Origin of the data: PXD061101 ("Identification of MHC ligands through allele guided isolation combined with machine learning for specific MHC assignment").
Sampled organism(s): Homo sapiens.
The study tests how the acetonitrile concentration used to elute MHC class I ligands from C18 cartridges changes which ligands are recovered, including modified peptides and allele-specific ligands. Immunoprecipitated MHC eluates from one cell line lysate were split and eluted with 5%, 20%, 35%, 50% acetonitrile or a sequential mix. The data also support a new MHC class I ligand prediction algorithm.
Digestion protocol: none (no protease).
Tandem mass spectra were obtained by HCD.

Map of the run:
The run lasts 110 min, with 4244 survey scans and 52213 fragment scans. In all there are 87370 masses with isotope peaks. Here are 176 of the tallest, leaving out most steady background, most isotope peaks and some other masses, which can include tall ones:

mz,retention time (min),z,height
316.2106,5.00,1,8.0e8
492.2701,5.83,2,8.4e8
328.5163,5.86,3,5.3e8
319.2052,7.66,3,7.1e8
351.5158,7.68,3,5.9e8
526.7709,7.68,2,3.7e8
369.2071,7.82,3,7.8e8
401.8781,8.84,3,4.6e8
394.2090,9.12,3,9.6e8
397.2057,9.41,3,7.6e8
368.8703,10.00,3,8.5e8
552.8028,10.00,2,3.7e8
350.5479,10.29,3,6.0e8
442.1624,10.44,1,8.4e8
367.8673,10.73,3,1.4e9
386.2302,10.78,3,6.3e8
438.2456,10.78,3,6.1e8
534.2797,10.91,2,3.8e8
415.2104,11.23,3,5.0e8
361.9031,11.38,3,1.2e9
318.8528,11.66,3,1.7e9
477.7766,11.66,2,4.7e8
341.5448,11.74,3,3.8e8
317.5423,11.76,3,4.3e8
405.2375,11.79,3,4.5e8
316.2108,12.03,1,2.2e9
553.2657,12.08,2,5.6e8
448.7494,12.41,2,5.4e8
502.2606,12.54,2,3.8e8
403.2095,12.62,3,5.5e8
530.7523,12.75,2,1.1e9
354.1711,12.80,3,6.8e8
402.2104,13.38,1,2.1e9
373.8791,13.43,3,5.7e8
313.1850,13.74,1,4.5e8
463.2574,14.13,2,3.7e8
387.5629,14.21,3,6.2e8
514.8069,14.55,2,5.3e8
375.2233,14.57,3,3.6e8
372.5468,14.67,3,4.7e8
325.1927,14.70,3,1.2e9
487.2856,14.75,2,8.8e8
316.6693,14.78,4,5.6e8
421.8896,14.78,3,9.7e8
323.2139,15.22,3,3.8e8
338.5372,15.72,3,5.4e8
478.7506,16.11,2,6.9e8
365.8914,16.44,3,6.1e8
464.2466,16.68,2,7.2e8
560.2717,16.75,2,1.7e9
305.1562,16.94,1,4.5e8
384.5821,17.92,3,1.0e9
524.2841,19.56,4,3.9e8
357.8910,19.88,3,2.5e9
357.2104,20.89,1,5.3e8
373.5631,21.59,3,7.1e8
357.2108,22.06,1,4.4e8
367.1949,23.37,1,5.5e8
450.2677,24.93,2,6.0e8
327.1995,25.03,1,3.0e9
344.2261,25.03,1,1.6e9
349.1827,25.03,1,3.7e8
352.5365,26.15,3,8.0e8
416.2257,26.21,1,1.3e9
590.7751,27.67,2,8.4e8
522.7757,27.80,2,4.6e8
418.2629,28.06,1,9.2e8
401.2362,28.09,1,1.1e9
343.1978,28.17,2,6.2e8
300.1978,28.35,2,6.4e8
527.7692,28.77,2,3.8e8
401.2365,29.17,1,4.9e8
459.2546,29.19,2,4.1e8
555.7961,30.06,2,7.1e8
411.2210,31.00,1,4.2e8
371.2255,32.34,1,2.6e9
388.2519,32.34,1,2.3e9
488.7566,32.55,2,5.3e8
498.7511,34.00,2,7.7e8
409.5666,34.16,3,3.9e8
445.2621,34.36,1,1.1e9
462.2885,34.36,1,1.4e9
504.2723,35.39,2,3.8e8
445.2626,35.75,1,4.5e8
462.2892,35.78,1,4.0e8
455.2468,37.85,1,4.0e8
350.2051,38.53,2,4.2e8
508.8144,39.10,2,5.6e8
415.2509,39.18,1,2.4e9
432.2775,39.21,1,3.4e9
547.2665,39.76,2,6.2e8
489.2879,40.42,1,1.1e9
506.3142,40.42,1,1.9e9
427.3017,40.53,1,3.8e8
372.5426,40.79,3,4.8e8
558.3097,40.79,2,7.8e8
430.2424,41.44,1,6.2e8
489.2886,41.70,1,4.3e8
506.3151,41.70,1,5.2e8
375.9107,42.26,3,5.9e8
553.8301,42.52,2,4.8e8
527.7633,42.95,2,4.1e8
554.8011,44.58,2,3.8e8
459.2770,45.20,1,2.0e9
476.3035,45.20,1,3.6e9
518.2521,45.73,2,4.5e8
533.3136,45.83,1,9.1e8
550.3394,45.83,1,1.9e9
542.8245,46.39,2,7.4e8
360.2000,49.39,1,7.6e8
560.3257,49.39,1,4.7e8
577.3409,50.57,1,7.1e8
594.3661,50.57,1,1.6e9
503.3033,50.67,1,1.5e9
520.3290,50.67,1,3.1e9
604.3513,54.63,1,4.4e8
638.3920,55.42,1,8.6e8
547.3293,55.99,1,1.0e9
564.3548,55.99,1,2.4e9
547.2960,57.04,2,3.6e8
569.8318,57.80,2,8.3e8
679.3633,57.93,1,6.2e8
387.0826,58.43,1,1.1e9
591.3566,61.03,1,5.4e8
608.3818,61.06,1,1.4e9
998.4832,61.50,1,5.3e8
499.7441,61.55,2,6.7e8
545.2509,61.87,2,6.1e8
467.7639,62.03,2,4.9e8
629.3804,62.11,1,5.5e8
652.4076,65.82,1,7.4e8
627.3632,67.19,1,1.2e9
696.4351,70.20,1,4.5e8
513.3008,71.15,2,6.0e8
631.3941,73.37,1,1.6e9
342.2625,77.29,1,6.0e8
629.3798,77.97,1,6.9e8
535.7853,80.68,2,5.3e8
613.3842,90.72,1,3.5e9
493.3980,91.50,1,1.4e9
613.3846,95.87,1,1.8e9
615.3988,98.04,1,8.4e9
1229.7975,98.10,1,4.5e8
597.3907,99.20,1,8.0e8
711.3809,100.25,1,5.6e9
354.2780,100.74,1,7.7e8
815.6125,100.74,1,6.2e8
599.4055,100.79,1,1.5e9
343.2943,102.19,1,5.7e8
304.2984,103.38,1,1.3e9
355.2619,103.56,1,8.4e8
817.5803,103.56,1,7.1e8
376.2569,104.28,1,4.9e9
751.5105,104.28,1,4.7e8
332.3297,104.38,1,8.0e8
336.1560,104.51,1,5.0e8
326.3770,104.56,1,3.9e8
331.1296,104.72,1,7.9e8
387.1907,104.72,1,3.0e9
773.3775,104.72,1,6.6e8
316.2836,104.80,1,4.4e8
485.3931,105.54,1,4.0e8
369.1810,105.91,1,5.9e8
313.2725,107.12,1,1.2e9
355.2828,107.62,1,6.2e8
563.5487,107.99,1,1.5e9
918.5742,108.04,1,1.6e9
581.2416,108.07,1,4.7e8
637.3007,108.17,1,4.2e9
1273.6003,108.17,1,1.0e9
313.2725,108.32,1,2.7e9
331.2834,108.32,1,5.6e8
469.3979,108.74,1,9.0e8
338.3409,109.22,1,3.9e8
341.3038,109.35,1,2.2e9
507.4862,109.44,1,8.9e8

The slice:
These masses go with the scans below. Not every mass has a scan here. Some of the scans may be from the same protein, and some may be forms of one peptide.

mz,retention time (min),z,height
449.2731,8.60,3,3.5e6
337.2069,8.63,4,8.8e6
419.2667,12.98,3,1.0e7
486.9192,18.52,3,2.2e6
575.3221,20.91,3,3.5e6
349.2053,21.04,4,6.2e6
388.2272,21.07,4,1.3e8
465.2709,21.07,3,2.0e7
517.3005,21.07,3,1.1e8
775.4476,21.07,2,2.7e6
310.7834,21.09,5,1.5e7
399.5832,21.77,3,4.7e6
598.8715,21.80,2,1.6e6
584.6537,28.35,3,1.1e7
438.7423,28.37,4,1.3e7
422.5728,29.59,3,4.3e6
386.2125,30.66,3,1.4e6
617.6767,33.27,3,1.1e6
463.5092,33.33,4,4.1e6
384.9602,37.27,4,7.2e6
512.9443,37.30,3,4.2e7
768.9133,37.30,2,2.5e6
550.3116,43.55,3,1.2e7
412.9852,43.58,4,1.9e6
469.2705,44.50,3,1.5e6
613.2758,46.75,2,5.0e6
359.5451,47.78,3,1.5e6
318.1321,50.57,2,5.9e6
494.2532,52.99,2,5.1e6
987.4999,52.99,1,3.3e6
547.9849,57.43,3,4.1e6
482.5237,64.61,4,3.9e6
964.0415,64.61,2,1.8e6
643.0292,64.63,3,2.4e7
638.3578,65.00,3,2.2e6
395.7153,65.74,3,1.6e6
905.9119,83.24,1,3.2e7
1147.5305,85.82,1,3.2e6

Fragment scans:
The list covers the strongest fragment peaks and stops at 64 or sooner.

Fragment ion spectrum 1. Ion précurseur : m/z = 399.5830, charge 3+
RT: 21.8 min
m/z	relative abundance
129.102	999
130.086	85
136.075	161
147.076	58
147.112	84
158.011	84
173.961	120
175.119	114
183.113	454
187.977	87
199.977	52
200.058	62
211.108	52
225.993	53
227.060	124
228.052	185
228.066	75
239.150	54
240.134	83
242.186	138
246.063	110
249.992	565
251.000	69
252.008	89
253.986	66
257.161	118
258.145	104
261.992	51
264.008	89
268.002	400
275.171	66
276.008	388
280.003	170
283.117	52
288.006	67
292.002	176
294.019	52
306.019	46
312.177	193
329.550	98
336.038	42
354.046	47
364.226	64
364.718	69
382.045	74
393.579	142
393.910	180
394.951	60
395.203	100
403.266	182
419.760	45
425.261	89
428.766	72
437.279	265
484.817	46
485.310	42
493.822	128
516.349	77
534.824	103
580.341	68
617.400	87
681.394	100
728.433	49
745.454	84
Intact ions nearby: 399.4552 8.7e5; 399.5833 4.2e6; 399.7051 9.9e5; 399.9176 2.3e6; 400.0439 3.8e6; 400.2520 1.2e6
Explained peaks: y1 +K 147.112; y2 +Q 275.171; y3 +K 403.266; y4 +L 516.349; y5 +T 617.400; y6 +Q 745.454; y7(2+) +K 437.279; y8(2+) +L 493.822; y8(3+) 329.550; b2 +[Gln->pyro-Glu]-QV 211.108; b5 +LKQ 580.341; b6 +T 681.394; y1-H2O 129.102; y1-NH3 130.086; y2-H2O 257.161; y2-NH3 258.145; y6-NH3 728.433; y6-H2O(2+) 364.226; y6-NH3(2+) 364.718; y7-NH3(2+) 428.766; y8-H2O(2+) 484.817; y8-NH3(2+) 485.310; a2 183.113; precursor-H2O(3+) 393.579; precursor-NH3(3+) 393.910
What it could be: {"[Gln->pyro-Glu]-QVLKQTLKQK": "near certain"}

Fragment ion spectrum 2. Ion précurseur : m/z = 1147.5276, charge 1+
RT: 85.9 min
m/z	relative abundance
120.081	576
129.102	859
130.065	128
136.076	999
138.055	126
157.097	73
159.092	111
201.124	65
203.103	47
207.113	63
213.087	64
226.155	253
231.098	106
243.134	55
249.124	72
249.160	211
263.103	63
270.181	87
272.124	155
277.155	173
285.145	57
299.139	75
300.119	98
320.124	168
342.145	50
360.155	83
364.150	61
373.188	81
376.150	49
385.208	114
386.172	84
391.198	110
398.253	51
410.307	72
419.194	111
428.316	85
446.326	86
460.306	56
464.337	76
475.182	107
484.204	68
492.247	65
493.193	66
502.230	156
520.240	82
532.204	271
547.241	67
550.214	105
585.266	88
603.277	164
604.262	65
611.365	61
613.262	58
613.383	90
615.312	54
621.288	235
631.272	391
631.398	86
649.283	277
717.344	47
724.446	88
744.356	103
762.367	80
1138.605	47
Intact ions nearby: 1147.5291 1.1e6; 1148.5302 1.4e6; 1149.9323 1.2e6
Explained peaks: y3 +YGF 386.172; b2 +ET 231.098; b4 +FD 493.193; b5 +G 550.214; b6 +V 649.283; b7 +I 762.367; b5-H2O 532.204; b6-H2O 631.272; b7-H2O 744.356; a2 203.103; a6 621.288; int(GVI) 270.181; int(DGV) 272.124; int(FDG) 320.124; int(TFD) 364.150; int(DGVI) 385.208; int(FDGV) 419.194; imm. F 120.081; imm. Y 136.076
What it could be: {"ETFDGVIYGF": "near certain"}

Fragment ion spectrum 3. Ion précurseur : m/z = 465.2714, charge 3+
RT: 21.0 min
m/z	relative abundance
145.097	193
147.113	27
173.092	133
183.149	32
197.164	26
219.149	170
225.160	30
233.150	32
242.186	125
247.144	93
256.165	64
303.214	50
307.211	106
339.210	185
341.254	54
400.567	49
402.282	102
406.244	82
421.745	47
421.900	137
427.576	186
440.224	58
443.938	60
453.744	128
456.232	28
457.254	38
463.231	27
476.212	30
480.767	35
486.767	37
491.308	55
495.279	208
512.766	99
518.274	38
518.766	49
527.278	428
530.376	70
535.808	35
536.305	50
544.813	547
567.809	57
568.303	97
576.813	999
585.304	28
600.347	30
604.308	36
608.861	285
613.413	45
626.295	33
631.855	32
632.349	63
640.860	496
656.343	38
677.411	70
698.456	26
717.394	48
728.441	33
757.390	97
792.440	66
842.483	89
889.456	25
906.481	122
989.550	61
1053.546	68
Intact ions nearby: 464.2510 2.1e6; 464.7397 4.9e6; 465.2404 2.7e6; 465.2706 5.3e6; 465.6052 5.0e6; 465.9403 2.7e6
Explained peaks: y1 +K 147.113; y2 +R 303.214; y3 +V 402.282; y4 +K 530.376; y5 +M[Oxidation] 677.411; y5(2+) 339.210; y6 +D 792.440; y7 +N 906.481; y7(2+) 453.744; y8 +F 1053.546; y8(2+) 527.278; y9(2+) +V 576.813; y10(2+) +K 640.860; y10(3+) 427.576; b2 +IK 242.186; b3 +V 341.254; b6 +FND 717.394; y5-CH4SO 613.413; y5-CH4SO(2+) 307.211; y6-CH4SO 728.441; y7-CH4SO 842.483; y7-NH3 889.456; y7-CH4SO(2+) 421.745; y8-CH4SO 989.550; y8-CH4SO(2+) 495.279; y8-H2O(2+) 518.274; y8-NH3(2+) 518.766; y9-CH4SO(2+) 544.813; y9-H2O(2+) 567.809; y9-NH3(2+) 568.303; y10-CH4SO(2+) 608.861; y10-H2O(2+) 631.855; y10-NH3(2+) 632.349; b2-NH3 225.160; precursor-CH4SO(3+) 443.938; int(VF-CO) 219.149; int(VF) 247.144; int(VFND) 476.212
What it could be: {"IKVFNDM[Oxidation]KVRK": "near certain"}

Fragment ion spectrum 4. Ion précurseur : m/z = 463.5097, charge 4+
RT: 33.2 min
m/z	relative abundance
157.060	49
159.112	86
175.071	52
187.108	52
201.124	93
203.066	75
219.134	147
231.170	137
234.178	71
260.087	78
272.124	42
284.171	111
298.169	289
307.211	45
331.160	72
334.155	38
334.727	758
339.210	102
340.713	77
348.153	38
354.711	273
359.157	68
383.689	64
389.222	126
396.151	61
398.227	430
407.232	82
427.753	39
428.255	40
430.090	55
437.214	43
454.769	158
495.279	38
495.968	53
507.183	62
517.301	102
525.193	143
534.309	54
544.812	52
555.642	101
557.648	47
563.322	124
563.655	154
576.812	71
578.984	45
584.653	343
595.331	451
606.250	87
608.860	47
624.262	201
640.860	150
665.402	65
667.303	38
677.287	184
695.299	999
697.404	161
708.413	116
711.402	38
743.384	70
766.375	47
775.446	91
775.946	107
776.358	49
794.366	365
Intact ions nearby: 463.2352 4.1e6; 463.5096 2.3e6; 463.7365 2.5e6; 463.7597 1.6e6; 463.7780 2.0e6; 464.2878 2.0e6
Against scan 3, the neutral mass is about 457.22 Da heavier. The peaks in common include scan 3's y5(2+), y9(2+) and y10(2+).
Explained peaks: y5(2+) 339.210; y9(2+) 576.812; y10(2+) +K 640.860; y11(2+) +I 697.404; y13(2+) +GV 775.446; y13(3+) 517.301; y14(3+) +D 555.642; y15(3+) +S 584.653; b2 +VS 187.108; b4 +DG 359.157; y5-CH4SO(2+) 307.211; y9-CH4SO(2+) 544.812; y10-CH4SO(2+) 608.860; y11-CH4SO(2+) 665.402; a2 159.112; a4 331.160; y13(2+)+i 775.946
What it could be: {"VSDGVIKVFNDM[Oxidation]KVRK": "near certain"}

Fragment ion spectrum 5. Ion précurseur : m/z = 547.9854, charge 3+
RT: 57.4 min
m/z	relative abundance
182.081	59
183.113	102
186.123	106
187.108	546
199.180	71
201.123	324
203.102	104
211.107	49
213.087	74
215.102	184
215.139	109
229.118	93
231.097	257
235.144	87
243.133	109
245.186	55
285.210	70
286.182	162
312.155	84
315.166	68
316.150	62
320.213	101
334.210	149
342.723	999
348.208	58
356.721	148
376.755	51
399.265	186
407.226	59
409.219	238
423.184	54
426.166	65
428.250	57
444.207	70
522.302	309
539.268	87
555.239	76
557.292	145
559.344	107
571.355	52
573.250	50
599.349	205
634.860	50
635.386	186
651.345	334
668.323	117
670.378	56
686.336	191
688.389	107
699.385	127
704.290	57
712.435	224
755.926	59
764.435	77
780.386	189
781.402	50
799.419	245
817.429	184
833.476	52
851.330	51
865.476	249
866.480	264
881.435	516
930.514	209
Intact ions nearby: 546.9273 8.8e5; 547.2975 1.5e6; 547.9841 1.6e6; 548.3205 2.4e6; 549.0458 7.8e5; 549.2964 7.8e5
Explained peaks: y2 +IL 245.186; y5 +GKE 559.344; y6 +E 688.389; y7 +E 817.429; y7(2+) 409.219; y8 +L 930.514; y9(2+) +I 522.302; b5 599.349; b6 +I 712.435; b6(2+) 356.721; b11(2+) 634.860; b12(2+) +E 699.385; b13(2+) +I 755.926; y6-H2O 670.378; y7-H2O 799.419; b6-NH3(2+) 348.208; a5 571.355; int(EGK) 315.166; int(GKEI) 428.250; int(EEGK) 444.207
What it could be: {"DKKNIILEEGKEIL": "near certain"}

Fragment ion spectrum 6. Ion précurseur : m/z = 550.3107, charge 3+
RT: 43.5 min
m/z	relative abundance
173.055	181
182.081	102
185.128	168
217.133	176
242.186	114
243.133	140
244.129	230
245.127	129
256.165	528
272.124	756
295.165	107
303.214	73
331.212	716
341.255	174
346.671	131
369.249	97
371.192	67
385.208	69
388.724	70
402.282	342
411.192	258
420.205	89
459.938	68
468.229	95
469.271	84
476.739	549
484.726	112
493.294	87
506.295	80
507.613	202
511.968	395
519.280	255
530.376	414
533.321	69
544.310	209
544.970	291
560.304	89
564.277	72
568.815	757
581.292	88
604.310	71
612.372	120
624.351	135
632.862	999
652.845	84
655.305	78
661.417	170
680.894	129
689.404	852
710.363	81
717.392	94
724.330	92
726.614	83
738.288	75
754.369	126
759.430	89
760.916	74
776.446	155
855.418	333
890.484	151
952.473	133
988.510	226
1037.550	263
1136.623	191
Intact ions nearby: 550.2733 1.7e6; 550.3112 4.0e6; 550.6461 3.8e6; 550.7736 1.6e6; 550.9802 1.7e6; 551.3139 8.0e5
Compared with scan 3, this peptide measures about 255.12 Da heavier. The peaks in common include that scan's y2, y3 and y4.
Explained peaks: y2 +RK 303.214; y3 +V 402.282; y4 +K 530.376; y5 +M 661.417; y5(2+) 331.212; y6 +D 776.446; y6(2+) 388.724; y7 +N 890.484; y8 +F 1037.550; y8(2+) 519.280; y9 +V 1136.623; y9(2+) 568.815; y10(2+) +K 632.862; y11(2+) +I 689.404; y11(3+) 459.938; y13(3+) +GV 511.968; b2 +DG 173.055; b3 +V 272.124; b4 +I 385.208; b6 +KV 612.372; b9 +FND 988.510; y9-NH3(2+) 560.304; y10-NH3(2+) 624.351; y11-NH3(2+) 680.894; a3 244.129; precursor-H2O(3+) 544.310; int(IK) 242.186; int(VIK) 341.255
What it could be: {"DGVIKVFNDMKVRK": "near certain"}

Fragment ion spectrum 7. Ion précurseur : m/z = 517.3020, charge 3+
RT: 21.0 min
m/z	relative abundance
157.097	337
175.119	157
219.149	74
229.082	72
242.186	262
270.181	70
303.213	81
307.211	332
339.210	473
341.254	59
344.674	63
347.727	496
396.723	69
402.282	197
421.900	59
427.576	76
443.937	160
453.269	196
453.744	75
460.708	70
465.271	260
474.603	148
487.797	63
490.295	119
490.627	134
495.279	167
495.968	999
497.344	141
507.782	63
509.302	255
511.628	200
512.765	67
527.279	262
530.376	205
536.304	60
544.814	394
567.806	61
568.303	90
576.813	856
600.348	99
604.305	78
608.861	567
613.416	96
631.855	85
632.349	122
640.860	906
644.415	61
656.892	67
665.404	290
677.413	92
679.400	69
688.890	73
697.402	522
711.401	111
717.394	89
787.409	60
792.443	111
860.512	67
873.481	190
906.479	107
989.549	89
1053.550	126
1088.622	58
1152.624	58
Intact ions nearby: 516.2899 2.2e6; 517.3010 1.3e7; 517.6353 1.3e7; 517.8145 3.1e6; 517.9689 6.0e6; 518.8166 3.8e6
Relative to scan 3, this peptide measures about 156.09 Da heavier. The peaks in common include that scan's y6, y7, y7(2+), y8, y8(2+), y9(2+), y10(2+) and y10(3+). Moved by the same mass: that scan's b3 to 497.344 (b5 here), b6 to 873.481 (b8 here).
Explained peaks: y2 +RK 303.213; y3 +V 402.282; y4 +K 530.376; y5 +M[Oxidation] 677.413; y5(2+) 339.210; y6 +D 792.443; y6(2+) 396.723; y7 +N 906.479; y7(2+) 453.744; y8 +F 1053.550; y8(2+) 527.279; y9 +V 1152.624; y9(2+) 576.813; y10(2+) +K 640.860; y10(3+) 427.576; y11(2+) +I 697.402; y11(3+) 465.271; b2 +GV 157.097; b3 +I 270.181; b5 +KV 497.344; b6 +F 644.415; b8 +ND 873.481; y5-CH4SO 613.416; y5-CH4SO(2+) 307.211; y8-CH4SO 989.549; y8-CH4SO(2+) 495.279; y9-CH4SO 1088.622; y9-CH4SO(2+) 544.814; y9-H2O(2+) 567.806; y9-NH3(2+) 568.303; y10-CH4SO(2+) 608.861; y10-H2O(2+) 631.855; y10-NH3(2+) 632.349; y11-CH4SO(2+) 665.404; y11-NH3(2+) 688.890; a3 242.186; precursor-CH4SO(3+) 495.968; precursor-NH3(3+) 511.628; int(VIK) 341.254
What it could be: {"GVIKVFNDM[Oxidation]KVRK": "near certain"}

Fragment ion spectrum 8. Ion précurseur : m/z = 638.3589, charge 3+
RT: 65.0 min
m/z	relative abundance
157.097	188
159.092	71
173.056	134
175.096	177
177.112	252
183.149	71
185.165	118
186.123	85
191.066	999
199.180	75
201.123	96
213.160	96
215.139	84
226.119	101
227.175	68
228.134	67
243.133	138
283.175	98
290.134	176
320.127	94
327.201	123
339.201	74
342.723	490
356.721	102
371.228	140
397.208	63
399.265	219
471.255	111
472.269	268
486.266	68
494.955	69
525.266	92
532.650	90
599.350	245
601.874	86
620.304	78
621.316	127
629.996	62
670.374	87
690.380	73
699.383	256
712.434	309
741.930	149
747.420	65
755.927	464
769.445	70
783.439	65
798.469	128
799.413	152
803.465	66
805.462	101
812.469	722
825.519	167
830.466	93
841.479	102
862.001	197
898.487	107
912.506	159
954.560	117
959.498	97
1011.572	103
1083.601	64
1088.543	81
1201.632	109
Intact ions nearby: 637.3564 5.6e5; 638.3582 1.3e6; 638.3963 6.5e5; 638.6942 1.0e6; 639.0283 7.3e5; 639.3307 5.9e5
Relative to scan 5, the neutral mass is about 271.12 Da heavier. The peaks in common include that scan's b5, b6, b6(2+), b12(2+) and b13(2+). Shifted by that mass: that scan's y5 to 830.466 (y8 here), y6 to 959.498 (y9 here), y7 to 1088.543 (y10 here), y8 to 1201.632 (y11 here).
Explained peaks: y2 +GD 191.066; y3 +V 290.134; y8 830.466; y9 +E 959.498; y10 +E 1088.543; y11 +L 1201.632; b4 486.266; b5 +I 599.350; b6 +I 712.434; b6(2+) 356.721; b7 +L 825.519; b8 +E 954.560; b9 +E 1083.601; b12(2+) +GKE 699.383; b13(2+) +I 755.927; b14(2+) +L 812.469; b15(2+) +V 862.001; y2-H2O 173.056; b2-H2O 226.119; b12-H2O(2+) 690.380; b13-NH3(2+) 747.420; b14-H2O(2+) 803.465; int(VG) 157.097; int(LV-CO) 185.165; int(GK) 186.123; int(II-CO) 199.180; int(LV) 213.160; int(LE-CO) 215.139; int(II) 227.175; int(NI) 228.134; int(LE) 243.133; int(KEI) 371.228
What it could be: {"DKKNIILEEGKEILVGD": "near certain"}

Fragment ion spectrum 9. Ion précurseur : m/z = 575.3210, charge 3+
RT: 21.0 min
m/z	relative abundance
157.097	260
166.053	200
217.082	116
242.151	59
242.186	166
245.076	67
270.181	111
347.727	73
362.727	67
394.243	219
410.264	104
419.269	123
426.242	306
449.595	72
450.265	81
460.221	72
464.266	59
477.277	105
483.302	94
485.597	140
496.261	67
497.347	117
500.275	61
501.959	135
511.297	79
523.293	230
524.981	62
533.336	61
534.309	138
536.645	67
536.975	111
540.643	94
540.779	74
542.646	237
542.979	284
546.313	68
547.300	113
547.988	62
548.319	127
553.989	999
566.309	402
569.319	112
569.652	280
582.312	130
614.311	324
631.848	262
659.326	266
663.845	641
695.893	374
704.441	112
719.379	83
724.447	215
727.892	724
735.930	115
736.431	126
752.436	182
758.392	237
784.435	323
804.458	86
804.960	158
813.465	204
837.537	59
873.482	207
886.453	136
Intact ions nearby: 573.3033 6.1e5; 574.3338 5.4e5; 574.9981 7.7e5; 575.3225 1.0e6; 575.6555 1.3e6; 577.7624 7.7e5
Relative to scan 7, the neutral mass is about 174.06 Da heavier. Recurring here: scan 7's b2, b3, b5 and b8. Moved by the same mass, divided by the ion's charge: scan 7's y2 to 477.277 (y4 here), y4 to 704.441 (y6 here), y5(2+) to 426.242 (y7(2+) here), y7(2+) to 540.779 (y9(2+) here), y8(2+) to 614.311 (y10(2+) here).
Explained peaks: y4 477.277; y6 +KV 704.441; y7(2+) +M[Oxidation] 426.242; y9(2+) +ND 540.779; y10(2+) +F 614.311; y11(2+) +V 663.845; y12(2+) +K 727.892; y12(3+) 485.597; y13(2+) +I 784.435; y13(3+) 523.293; b2 +GV 157.097; b3 +I 270.181; b5 +KV 497.347; b8 +FND 873.482; y7-CH4SO(2+) 394.243; y10-CH4SO(2+) 582.312; y11-CH4SO(2+) 631.848; y12-CH4SO(2+) 695.893; y12-NH3(2+) 719.379; y13-CH4SO(2+) 752.436; a3 242.186; precursor-CH4SO(3+) 553.989; precursor-H2O(3+) 569.319; precursor-NH3(3+) 569.652
What it could be: {"GVIKVFNDM[Oxidation]KVRKSS": "near certain"}

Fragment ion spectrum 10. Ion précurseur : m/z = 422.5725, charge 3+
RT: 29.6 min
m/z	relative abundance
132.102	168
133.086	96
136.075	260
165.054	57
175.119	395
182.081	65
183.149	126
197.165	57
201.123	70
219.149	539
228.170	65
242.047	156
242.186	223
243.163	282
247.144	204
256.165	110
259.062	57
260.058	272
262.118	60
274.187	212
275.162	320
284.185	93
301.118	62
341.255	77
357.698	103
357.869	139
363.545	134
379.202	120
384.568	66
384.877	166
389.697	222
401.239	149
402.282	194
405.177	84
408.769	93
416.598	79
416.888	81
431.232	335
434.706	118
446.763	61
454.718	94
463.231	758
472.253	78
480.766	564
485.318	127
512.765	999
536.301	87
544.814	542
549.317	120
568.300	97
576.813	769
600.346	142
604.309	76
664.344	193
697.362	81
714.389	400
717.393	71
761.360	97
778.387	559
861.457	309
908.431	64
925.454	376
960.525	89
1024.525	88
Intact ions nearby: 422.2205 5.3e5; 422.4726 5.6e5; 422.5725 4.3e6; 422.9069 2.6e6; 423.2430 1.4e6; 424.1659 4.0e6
Relative to scan 3, the neutral mass is about 128.10 Da lighter. Recurring here: scan 3's b2, b3 and b6. Moved by the same mass, divided by the ion's charge: that scan's y2 to 175.119 (y1 here), y3 to 274.187 (y2 here), y4 to 402.282 (y3 here), y5 to 549.317 (y4 here), y5(2+) to 275.162 (y4(2+) here).
Explained peaks: y1 +R 175.119; y2 +V 274.187; y3 +K 402.282; y4 +M[Oxidation] 549.317; y4(2+) 275.162; y5 +D 664.344; y6 +N 778.387; y6(2+) 389.697; y7 +F 925.454; y7(2+) 463.231; y8 +V 1024.525; y8(2+) 512.765; y9(2+) +K 576.813; y9(3+) 384.877; b2 +IK 242.186; b3 +V 341.255; b6 +FND 717.393; y4-CH4SO 485.318; y4-CH4SO(2+) 243.163; y5-CH4SO 600.346; y6-CH4SO 714.389; y6-NH3 761.360; y6-CH4SO(2+) 357.698; y7-CH4SO 861.457; y7-NH3 908.431; y7-CH4SO(2+) 431.232; y7-NH3(2+) 454.718; y8-CH4SO 960.525; y8-CH4SO(2+) 480.766; y9-CH4SO(2+) 544.814; y9-NH3(2+) 568.300; precursor-CH4SO(3+) 401.239; int(VF-CO) 219.149; int(KV) 228.170; int(VF) 247.144; int(FN) 262.118
What it could be: {"IKVFNDM[Oxidation]KVR": "near certain"}

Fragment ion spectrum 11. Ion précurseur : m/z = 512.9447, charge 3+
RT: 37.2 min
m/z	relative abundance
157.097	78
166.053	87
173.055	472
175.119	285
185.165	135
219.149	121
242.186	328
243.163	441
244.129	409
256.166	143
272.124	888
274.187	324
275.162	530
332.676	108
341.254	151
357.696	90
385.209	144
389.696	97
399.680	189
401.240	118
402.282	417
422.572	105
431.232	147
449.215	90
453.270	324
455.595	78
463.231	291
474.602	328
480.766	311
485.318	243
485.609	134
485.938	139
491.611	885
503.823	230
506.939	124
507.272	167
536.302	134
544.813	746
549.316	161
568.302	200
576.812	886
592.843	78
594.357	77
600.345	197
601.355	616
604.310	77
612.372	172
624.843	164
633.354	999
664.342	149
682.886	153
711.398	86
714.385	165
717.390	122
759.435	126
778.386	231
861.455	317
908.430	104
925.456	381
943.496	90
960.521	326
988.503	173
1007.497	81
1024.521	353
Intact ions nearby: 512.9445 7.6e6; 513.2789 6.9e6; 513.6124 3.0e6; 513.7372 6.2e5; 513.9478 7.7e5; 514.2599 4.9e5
Relative to scan 10, this peptide measures about 271.12 Da heavier. Shared peaks include that scan's y4(2+), y5, y6, y6(2+), y7, y7(2+), y8 and y9(2+). Moved by the same mass: scan 10's b3 to 612.372 (b6 here), b6 to 988.503 (b9 here).
Explained peaks: y1 +R 175.119; y2 +V 274.187; y3 +K 402.282; y4 +M[Oxidation] 549.316; y4(2+) 275.162; y5 +D 664.342; y5(2+) 332.676; y6 +N 778.386; y6(2+) 389.696; y7 +F 925.456; y7(2+) 463.231; y8 +V 1024.521; y9(2+) +K 576.812; y10(2+) +I 633.354; y10(3+) 422.572; y11(2+) +V 682.886; y11(3+) 455.595; y12(2+) +G 711.398; y12(3+) 474.602; b2 +DG 173.055; b3 +V 272.124; b4 +I 385.209; b6 +KV 612.372; b7 +F 759.435; b9 +ND 988.503; y4-CH4SO 485.318; y4-CH4SO(2+) 243.163; y5-CH4SO 600.345; y6-CH4SO 714.385; y6-CH4SO(2+) 357.696; y7-CH4SO 861.455; y7-NH3 908.430; y7-CH4SO(2+) 431.232; y8-CH4SO 960.521; y8-NH3 1007.497; y9-CH4SO(2+) 544.813; y9-NH3(2+) 568.302; y10-CH4SO(2+) 601.355; y10-NH3(2+) 624.843; b6-H2O 594.357; a3 244.129; precursor-CH4SO(3+) 491.611; precursor-H2O(3+) 506.939; precursor-NH3(3+) 507.272; int(GV) 157.097; int(IK) 242.186; int(VIK) 341.254
What it could be: {"DGVIKVFNDM[Oxidation]KVR": "near certain"}

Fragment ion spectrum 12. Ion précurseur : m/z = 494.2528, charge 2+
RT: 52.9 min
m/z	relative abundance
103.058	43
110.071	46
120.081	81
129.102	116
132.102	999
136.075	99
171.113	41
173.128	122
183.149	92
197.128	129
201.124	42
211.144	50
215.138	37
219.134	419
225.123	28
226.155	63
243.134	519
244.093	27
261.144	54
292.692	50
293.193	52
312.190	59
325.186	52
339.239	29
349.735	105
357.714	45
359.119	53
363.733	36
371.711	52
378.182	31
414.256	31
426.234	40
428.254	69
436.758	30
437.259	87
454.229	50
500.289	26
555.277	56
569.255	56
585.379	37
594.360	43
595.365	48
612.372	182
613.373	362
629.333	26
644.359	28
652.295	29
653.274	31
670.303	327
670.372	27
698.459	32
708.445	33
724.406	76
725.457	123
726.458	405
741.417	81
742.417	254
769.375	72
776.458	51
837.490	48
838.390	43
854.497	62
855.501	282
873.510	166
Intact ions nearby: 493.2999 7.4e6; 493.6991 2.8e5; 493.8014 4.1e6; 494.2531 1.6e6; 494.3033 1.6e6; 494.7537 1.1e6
Explained peaks: y1 +L 132.102; y2 +S 219.134; b3 +INP 325.186; b4 +E 454.229; b5 +T 555.277; b6 +D 670.303; b7 +V 769.375; y2-H2O 201.124; b6-H2O 652.295; b6-NH3 653.274; b8-H2O 838.390; a4 426.234
What it could be: {"INPETDVSL": "near certain"}

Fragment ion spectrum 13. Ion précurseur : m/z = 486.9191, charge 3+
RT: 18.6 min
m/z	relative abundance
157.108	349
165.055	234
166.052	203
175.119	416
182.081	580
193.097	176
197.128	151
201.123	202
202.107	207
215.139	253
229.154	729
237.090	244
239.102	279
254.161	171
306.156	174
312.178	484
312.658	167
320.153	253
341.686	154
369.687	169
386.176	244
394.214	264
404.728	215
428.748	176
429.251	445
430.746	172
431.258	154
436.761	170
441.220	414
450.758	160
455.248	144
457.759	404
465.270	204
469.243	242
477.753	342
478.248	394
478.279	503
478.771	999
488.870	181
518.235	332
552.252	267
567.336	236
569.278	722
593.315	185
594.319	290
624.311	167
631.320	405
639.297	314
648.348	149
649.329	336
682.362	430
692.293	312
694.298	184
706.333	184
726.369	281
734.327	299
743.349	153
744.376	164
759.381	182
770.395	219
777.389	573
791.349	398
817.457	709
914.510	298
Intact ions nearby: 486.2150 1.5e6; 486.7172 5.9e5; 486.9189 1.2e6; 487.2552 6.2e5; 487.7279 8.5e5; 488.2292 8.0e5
Explained peaks: y1 +R 175.119; y2 +H 312.178; y3 +E 441.220; y4 +Q 569.278; y5 +L 682.362; y5(2+) 341.686; b5 649.329; b6 +Q 777.389; y1-H2O 157.108; y4-NH3 552.252; b4-H2O 518.235; b5-H2O 631.320; b6-H2O 759.381
What it could be: {"EYRSLQLQEHR": "near certain"}

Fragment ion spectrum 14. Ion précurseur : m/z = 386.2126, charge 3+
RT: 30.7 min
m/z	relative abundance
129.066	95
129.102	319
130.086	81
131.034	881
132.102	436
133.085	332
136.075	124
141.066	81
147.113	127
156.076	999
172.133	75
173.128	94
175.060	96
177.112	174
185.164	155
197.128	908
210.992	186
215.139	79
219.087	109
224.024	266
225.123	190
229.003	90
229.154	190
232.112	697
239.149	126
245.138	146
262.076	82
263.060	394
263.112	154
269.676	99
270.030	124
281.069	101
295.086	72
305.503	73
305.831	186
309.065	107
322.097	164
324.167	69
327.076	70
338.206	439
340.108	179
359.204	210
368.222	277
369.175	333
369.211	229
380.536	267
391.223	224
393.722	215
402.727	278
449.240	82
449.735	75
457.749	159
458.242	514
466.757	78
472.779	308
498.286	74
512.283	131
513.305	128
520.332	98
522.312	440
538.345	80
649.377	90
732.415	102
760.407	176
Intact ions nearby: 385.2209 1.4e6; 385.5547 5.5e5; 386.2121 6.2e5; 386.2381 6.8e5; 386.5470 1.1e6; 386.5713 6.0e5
Explained peaks: y1 +H 156.076; y4 +RLL 538.345; y4(2+) 269.676; y5(2+) +H 338.206; y6(2+) +E 402.727; y7(2+) +Q 466.757; b2 +[Gln->pyro-Glu]-QL 225.123; y4-H2O 520.332; y6-H2O(2+) 393.722; y7-H2O(2+) 457.749; y7-NH3(2+) 458.242; a2 197.128; precursor-NH3(3+) 380.536
What it could be: {"[Gln->pyro-Glu]-QLQEHRLLH": "very likely"}

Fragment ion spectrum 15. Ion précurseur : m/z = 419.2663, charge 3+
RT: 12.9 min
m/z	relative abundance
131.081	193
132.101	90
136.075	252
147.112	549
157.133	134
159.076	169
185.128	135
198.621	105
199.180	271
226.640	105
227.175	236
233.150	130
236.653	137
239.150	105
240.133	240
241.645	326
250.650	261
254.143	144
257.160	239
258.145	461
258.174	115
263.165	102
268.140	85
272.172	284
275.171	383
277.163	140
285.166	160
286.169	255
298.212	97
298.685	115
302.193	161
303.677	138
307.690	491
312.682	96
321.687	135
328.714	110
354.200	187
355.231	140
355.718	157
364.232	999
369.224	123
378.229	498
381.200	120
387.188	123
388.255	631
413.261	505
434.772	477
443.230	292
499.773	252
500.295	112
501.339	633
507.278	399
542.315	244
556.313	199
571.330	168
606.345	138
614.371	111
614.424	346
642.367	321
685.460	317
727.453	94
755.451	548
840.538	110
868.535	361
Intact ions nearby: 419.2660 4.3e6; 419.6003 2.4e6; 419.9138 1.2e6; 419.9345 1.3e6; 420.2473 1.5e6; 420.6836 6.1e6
Explained peaks: y1 +K 147.112; y2 +Q 275.171; y3 +I 388.255; y4 +I 501.339; y5 +L 614.424; y6 +A 685.460; b2 +RQ 285.166; b3 +K 413.261; b4 +S 500.295; b4(2+) 250.650; b5 +A 571.330; b5(2+) 286.169; b6 +A 642.367; b6(2+) 321.687; b7 +L 755.451; b7(2+) 378.229; b8 +I 868.535; b8(2+) 434.772; y2-H2O 257.160; y2-NH3 258.145; b2-NH3 268.140; b3-NH3(2+) 198.621; b4-H2O(2+) 241.645; b5-H2O(2+) 277.163; b6-H2O(2+) 312.682; b7-H2O(2+) 369.224; a6 614.371; a7 727.453; a8 840.538; int(SA-CO) 131.081; int(AL-CO) 157.133; int(SA) 159.076; int(AL) 185.128; int(LI-CO) 199.180; int(LI) 227.175; int(ALI) 298.212; int(IIQ) 355.231
What it could be: {"RQKSAALIIQK": "near certain"}

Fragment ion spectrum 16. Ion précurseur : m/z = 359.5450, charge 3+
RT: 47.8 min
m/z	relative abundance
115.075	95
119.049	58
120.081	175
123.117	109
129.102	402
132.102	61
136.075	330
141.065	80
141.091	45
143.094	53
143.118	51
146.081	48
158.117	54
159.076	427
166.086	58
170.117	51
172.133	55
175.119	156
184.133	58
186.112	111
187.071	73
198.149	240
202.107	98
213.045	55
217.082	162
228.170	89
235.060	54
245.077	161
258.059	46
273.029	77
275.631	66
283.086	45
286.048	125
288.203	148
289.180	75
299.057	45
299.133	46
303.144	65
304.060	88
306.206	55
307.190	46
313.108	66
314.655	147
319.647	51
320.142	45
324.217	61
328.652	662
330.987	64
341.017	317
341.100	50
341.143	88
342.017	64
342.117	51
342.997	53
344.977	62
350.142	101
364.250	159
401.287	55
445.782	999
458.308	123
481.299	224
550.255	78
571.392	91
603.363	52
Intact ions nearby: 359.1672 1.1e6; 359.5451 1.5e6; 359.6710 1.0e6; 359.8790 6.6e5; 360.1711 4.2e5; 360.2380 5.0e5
Explained peaks: y1 +R 175.119; y2 +L 288.203; y3 +I 401.287; y4 +G 458.308; y5 +L 571.392; y6(2+) +R 364.250; y7(2+) +Y 445.782; y8(2+) +A 481.299; b2 +DA 187.071; a2 159.076; imm. Y 136.075
What it could be: {"DAYRLGILR": "near certain"}

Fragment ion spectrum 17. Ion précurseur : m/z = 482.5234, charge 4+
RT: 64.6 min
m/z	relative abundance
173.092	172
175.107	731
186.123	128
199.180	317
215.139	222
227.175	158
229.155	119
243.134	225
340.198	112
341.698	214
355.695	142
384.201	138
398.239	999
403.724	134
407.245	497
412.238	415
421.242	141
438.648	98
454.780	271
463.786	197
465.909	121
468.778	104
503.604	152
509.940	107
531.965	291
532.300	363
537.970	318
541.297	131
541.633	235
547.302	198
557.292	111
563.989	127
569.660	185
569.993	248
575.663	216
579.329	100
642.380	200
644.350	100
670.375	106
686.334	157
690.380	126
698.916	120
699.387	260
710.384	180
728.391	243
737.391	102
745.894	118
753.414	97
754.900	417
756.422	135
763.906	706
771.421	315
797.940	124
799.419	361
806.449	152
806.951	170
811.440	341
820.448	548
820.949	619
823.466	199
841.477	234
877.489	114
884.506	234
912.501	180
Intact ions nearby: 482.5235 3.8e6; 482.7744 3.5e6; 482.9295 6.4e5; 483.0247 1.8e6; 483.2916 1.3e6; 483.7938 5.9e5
Explained peaks: y2 +VG 175.107; b6 728.391; b7 +I 841.477; b7(2+) 421.242; b12(2+) 699.387; b13(2+) +E 763.906; b14(2+) +I 820.448; b14(3+) 547.302; b6-H2O 710.384; b6-H2O(2+) 355.695; b7-H2O 823.466; b7-H2O(2+) 412.238; b8-H2O(2+) 468.778; b12-H2O(2+) 690.380; b13-H2O(2+) 754.900; b14-H2O(2+) 811.440; b14(2+)+i 820.949
What it could be: {"EDKKNIILEEGKEILVG": "very likely"}

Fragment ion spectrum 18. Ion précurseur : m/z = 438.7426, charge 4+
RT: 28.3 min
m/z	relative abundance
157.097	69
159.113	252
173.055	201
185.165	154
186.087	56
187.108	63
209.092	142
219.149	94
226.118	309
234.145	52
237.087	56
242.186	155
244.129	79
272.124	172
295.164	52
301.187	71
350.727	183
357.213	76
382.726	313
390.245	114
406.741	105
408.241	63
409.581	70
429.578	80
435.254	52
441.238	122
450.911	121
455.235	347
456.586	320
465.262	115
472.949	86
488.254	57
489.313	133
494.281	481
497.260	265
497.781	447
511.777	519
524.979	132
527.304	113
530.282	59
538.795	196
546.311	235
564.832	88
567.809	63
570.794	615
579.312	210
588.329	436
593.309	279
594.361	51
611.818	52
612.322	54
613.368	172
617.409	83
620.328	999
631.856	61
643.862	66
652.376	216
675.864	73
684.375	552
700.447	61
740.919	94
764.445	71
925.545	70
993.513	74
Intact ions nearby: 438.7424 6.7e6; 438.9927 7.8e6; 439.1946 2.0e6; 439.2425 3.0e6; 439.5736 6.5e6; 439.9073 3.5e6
Relative to scan 11, this peptide measures about 215.13 Da heavier. Shared peaks include scan 11's b2 and b3. Shifted by that mass, divided by the ion's charge: that scan's y1 to 390.245 (y3 here), y2 to 489.313 (y4 here), y3 to 617.409 (y5 here), y4 to 764.445 (y6 here), y4(2+) to 382.726 (y6(2+) here).
Explained peaks: y2 +KS 234.145; y3 +R 390.245; y4 +V 489.313; y5 +K 617.409; y6 +M[Oxidation] 764.445; y6(2+) 382.726; y8 +ND 993.513; y8(2+) 497.260; y9(2+) +F 570.794; y10(2+) +V 620.328; y11(2+) +K 684.375; y11(3+) 456.586; y12(2+) +I 740.919; y12(3+) 494.281; y13(3+) +V 527.304; y14(3+) +G 546.311; b2 +DG 173.055; b3 +V 272.124; y6-CH4SO 700.447; y6-CH4SO(2+) 350.727; y8-CH4SO(2+) 465.262; y8-H2O(2+) 488.254; y9-CH4SO(2+) 538.795; y10-CH4SO(2+) 588.329; y10-NH3(2+) 611.818; y11-CH4SO(2+) 652.376; y11-NH3(2+) 675.864; b6-H2O 594.361; a3 244.129; int(GV) 157.097; int(IK) 242.186; y10-NH3(2+)+i 612.322
What it could be: {"DGVIKVFNDM[Oxidation]KVRKS": "near certain"}

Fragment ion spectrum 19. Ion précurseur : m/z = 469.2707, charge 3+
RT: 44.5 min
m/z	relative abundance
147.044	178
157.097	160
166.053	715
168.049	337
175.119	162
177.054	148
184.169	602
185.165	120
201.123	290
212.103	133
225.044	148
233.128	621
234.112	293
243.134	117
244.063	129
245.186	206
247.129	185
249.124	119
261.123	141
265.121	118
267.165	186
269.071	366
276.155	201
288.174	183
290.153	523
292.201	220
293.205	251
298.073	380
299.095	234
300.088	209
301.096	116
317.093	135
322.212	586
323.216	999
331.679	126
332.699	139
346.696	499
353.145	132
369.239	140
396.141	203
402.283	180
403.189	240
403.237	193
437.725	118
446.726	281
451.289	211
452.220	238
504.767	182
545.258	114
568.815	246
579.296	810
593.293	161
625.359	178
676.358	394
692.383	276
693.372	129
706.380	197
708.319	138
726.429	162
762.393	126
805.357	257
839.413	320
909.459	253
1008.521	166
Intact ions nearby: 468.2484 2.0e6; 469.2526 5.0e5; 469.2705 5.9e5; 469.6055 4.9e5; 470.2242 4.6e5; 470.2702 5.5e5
Compared with scan 11, the neutral mass is about 131.02 Da lighter. Shared peaks include scan 11's y1 and y3. Shifted by that mass, divided by the ion's charge: that scan's y5(2+) to 267.165 (y4(2+) here).
Explained peaks: y1 +R 175.119; y3 +KV 402.283; y4(2+) +M 267.165; y6 +ND 762.393; y7 +F 909.459; y8 +V 1008.521; y8(2+) 504.767; y9(2+) +K 568.815; y10(2+) +I 625.359; b2 +GV 157.097
What it could be: {"GVIKVFNDMKVR": "very likely"}

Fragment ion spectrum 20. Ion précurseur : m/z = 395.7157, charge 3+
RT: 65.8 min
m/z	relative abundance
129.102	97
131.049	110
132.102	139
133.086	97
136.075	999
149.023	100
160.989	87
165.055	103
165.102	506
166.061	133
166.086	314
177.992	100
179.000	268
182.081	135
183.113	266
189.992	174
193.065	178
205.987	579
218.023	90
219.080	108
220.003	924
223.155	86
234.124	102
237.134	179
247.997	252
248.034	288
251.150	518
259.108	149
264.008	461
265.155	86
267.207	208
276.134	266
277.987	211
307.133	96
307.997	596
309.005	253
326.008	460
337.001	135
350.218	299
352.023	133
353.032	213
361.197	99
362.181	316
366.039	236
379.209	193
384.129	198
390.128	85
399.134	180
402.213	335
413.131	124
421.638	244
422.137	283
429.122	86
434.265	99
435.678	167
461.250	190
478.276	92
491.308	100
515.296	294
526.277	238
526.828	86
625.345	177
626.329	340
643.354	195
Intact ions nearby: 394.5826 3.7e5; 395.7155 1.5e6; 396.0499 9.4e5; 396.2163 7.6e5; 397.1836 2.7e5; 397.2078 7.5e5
Explained peaks: -
What it could be: unknown

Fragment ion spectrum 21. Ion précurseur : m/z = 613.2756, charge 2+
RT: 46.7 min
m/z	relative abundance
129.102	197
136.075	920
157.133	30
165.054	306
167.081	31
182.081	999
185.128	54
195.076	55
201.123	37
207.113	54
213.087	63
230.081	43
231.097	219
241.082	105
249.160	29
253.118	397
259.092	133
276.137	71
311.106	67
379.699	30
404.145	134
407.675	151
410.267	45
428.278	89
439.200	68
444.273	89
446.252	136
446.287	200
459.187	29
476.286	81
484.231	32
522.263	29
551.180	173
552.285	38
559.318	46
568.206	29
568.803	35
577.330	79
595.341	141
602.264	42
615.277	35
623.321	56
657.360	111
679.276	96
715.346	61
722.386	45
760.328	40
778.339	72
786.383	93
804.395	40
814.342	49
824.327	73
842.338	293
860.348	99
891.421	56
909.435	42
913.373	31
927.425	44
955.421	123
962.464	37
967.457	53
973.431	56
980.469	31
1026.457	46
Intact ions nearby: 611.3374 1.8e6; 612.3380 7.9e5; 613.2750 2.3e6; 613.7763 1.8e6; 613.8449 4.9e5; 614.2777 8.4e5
Explained peaks: y1 +Y 182.081; y2 +A 253.118; y5 +KYL 657.360; y6 +M[Oxidation] 804.395; y7 +Y 967.457; y7(2+) 484.231; b2 +EE 259.092; b6 860.348; b7 +L 973.431; b2-H2O 241.082; b3-H2O 404.145; b4-H2O 551.180; b5-H2O 679.276; b6-H2O 842.338; b7-CH4SO 909.435; b7-H2O 955.421; b8-CH4SO 980.469; b8-H2O 1026.457; a2 231.097; int(LA-CO) 157.133; int(LA) 185.128; int(M[Oxidation]K) 276.137; int(YM[Oxidation]) 311.106; int(YM[Oxidation]K) 439.200; int(KYLA) 476.286; int(M[Oxidation]KYL) 552.285; int(YM[Oxidation]KY) 602.264; imm. Y 136.075
What it could be: {"EEYM[Oxidation]KYLAY": "near certain"}

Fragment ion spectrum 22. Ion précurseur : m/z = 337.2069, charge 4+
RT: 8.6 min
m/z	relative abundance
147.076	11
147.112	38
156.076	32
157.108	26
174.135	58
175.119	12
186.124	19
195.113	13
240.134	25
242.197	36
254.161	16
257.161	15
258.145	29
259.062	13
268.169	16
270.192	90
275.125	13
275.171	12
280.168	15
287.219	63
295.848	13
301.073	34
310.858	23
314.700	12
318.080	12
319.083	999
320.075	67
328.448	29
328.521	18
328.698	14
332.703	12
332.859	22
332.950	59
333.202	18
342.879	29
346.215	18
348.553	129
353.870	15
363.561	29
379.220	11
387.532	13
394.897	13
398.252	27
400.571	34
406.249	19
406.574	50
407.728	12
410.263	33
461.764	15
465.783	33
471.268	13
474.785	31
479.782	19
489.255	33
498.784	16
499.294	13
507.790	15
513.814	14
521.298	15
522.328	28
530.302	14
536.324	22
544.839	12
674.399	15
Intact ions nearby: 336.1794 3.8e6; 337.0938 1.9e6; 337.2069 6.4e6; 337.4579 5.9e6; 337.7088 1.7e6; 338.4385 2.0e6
Explained peaks: y1 +K 147.112; y2 +Q 275.171; y4(2+) +FI 268.169; y5(2+) +R 346.215; y6(2+) +K 410.263; y7(2+) +E 474.785; b2 +RL 270.192; b3 +Q 398.252; b6(2+) +EKR 406.249; b7(2+) +F 479.782; b8(2+) +I 536.324; b9(3+) +Q 400.571; y2-H2O 257.161; y2-NH3 258.145; y5-NH3 674.399; y7-H2O(2+) 465.783; y8-NH3(2+) 530.302; b7-NH3(2+) 471.268; a2 242.197; precursor-H2O(4+) 332.703; precursor-NH3(4+) 332.950; precursor-NH3(4+)+i 333.202
What it could be: {"RLQEKRFIQK": "near certain"}

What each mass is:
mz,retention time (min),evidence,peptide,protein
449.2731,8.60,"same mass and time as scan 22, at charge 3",RLQEKRFIQK,ASPM
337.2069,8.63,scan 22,RLQEKRFIQK,ASPM
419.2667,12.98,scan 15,RQKSAALIIQK,ASPM
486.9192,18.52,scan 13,EYRSLQLQEHR,CYTIP
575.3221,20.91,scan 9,GVIKVFNDM[Oxidation]KVRKSS,CFL1
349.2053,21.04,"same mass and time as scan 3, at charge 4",IKVFNDM[Oxidation]KVRK,CFL1 (or a close relative)
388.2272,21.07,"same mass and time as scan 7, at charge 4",GVIKVFNDM[Oxidation]KVRK,CFL1
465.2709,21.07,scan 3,IKVFNDM[Oxidation]KVRK,CFL1 (or a close relative)
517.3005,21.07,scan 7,GVIKVFNDM[Oxidation]KVRK,CFL1
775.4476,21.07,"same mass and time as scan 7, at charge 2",GVIKVFNDM[Oxidation]KVRK,CFL1
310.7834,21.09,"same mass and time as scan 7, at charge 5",GVIKVFNDM[Oxidation]KVRK,CFL1
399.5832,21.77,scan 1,[Gln->pyro-Glu]-QVLKQTLKQK,CYTIP
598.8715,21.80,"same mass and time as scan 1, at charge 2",[Gln->pyro-Glu]-QVLKQTLKQK,CYTIP
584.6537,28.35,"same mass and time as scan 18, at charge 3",DGVIKVFNDM[Oxidation]KVRKS,CFL1
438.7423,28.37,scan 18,DGVIKVFNDM[Oxidation]KVRKS,CFL1
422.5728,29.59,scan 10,IKVFNDM[Oxidation]KVR,CFL1 (or a close relative)
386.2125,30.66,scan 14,[Gln->pyro-Glu]-QLQEHRLLH,CYTIP
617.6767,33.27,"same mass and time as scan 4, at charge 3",VSDGVIKVFNDM[Oxidation]KVRK,CFL1
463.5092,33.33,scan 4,VSDGVIKVFNDM[Oxidation]KVRK,CFL1
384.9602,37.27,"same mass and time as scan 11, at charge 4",DGVIKVFNDM[Oxidation]KVR,CFL1
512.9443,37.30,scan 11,DGVIKVFNDM[Oxidation]KVR,CFL1
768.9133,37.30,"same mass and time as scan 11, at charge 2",DGVIKVFNDM[Oxidation]KVR,CFL1
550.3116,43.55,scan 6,DGVIKVFNDMKVRK,CFL1
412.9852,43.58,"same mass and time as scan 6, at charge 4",DGVIKVFNDMKVRK,CFL1
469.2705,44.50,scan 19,GVIKVFNDMKVR,CFL1
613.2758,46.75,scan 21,EEYM[Oxidation]KYLAY,FUT11
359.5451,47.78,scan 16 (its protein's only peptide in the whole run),DAYRLGILR,PRMT6 (rests on one peptide)
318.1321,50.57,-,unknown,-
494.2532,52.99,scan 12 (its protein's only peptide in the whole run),INPETDVSL,TEX15 (rests on one peptide)
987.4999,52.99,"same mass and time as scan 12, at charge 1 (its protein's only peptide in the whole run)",INPETDVSL,TEX15 (rests on one peptide)
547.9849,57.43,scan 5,DKKNIILEEGKEIL,CFL1
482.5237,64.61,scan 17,EDKKNIILEEGKEILVG,CFL1
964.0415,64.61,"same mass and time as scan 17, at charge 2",EDKKNIILEEGKEILVG,CFL1
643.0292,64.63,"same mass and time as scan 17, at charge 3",EDKKNIILEEGKEILVG,CFL1
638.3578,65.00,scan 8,DKKNIILEEGKEILVGD,CFL1
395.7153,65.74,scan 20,unknown,-
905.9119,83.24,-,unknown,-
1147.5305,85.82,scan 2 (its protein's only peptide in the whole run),ETFDGVIYGF,MTIF2 (rests on one peptide)

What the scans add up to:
- Scans 1, 13 and 14: 3 peptides of Cytohesin-interacting protein (CYTIP, O60759). These scans cover residues 179-188 and 191-204 of its 359 residues.
- Scans 3, 4, 5, 6, 7, 8, 9, 10, 11, 17, 18 and 19: 12 peptides of Cofilin-1 (CFL1, P23528). These scans cover residues 7-24 and 42-59 of its 166 residues. 2 of the peptides could also come from a close relative.
- Scans 15 and 22: 2 peptides of Abnormal spindle-like microcephaly-associated protein (ASPM, Q8IZT6). These scans cover residues 3051-3061 and 3154-3163 of its 3477 residues.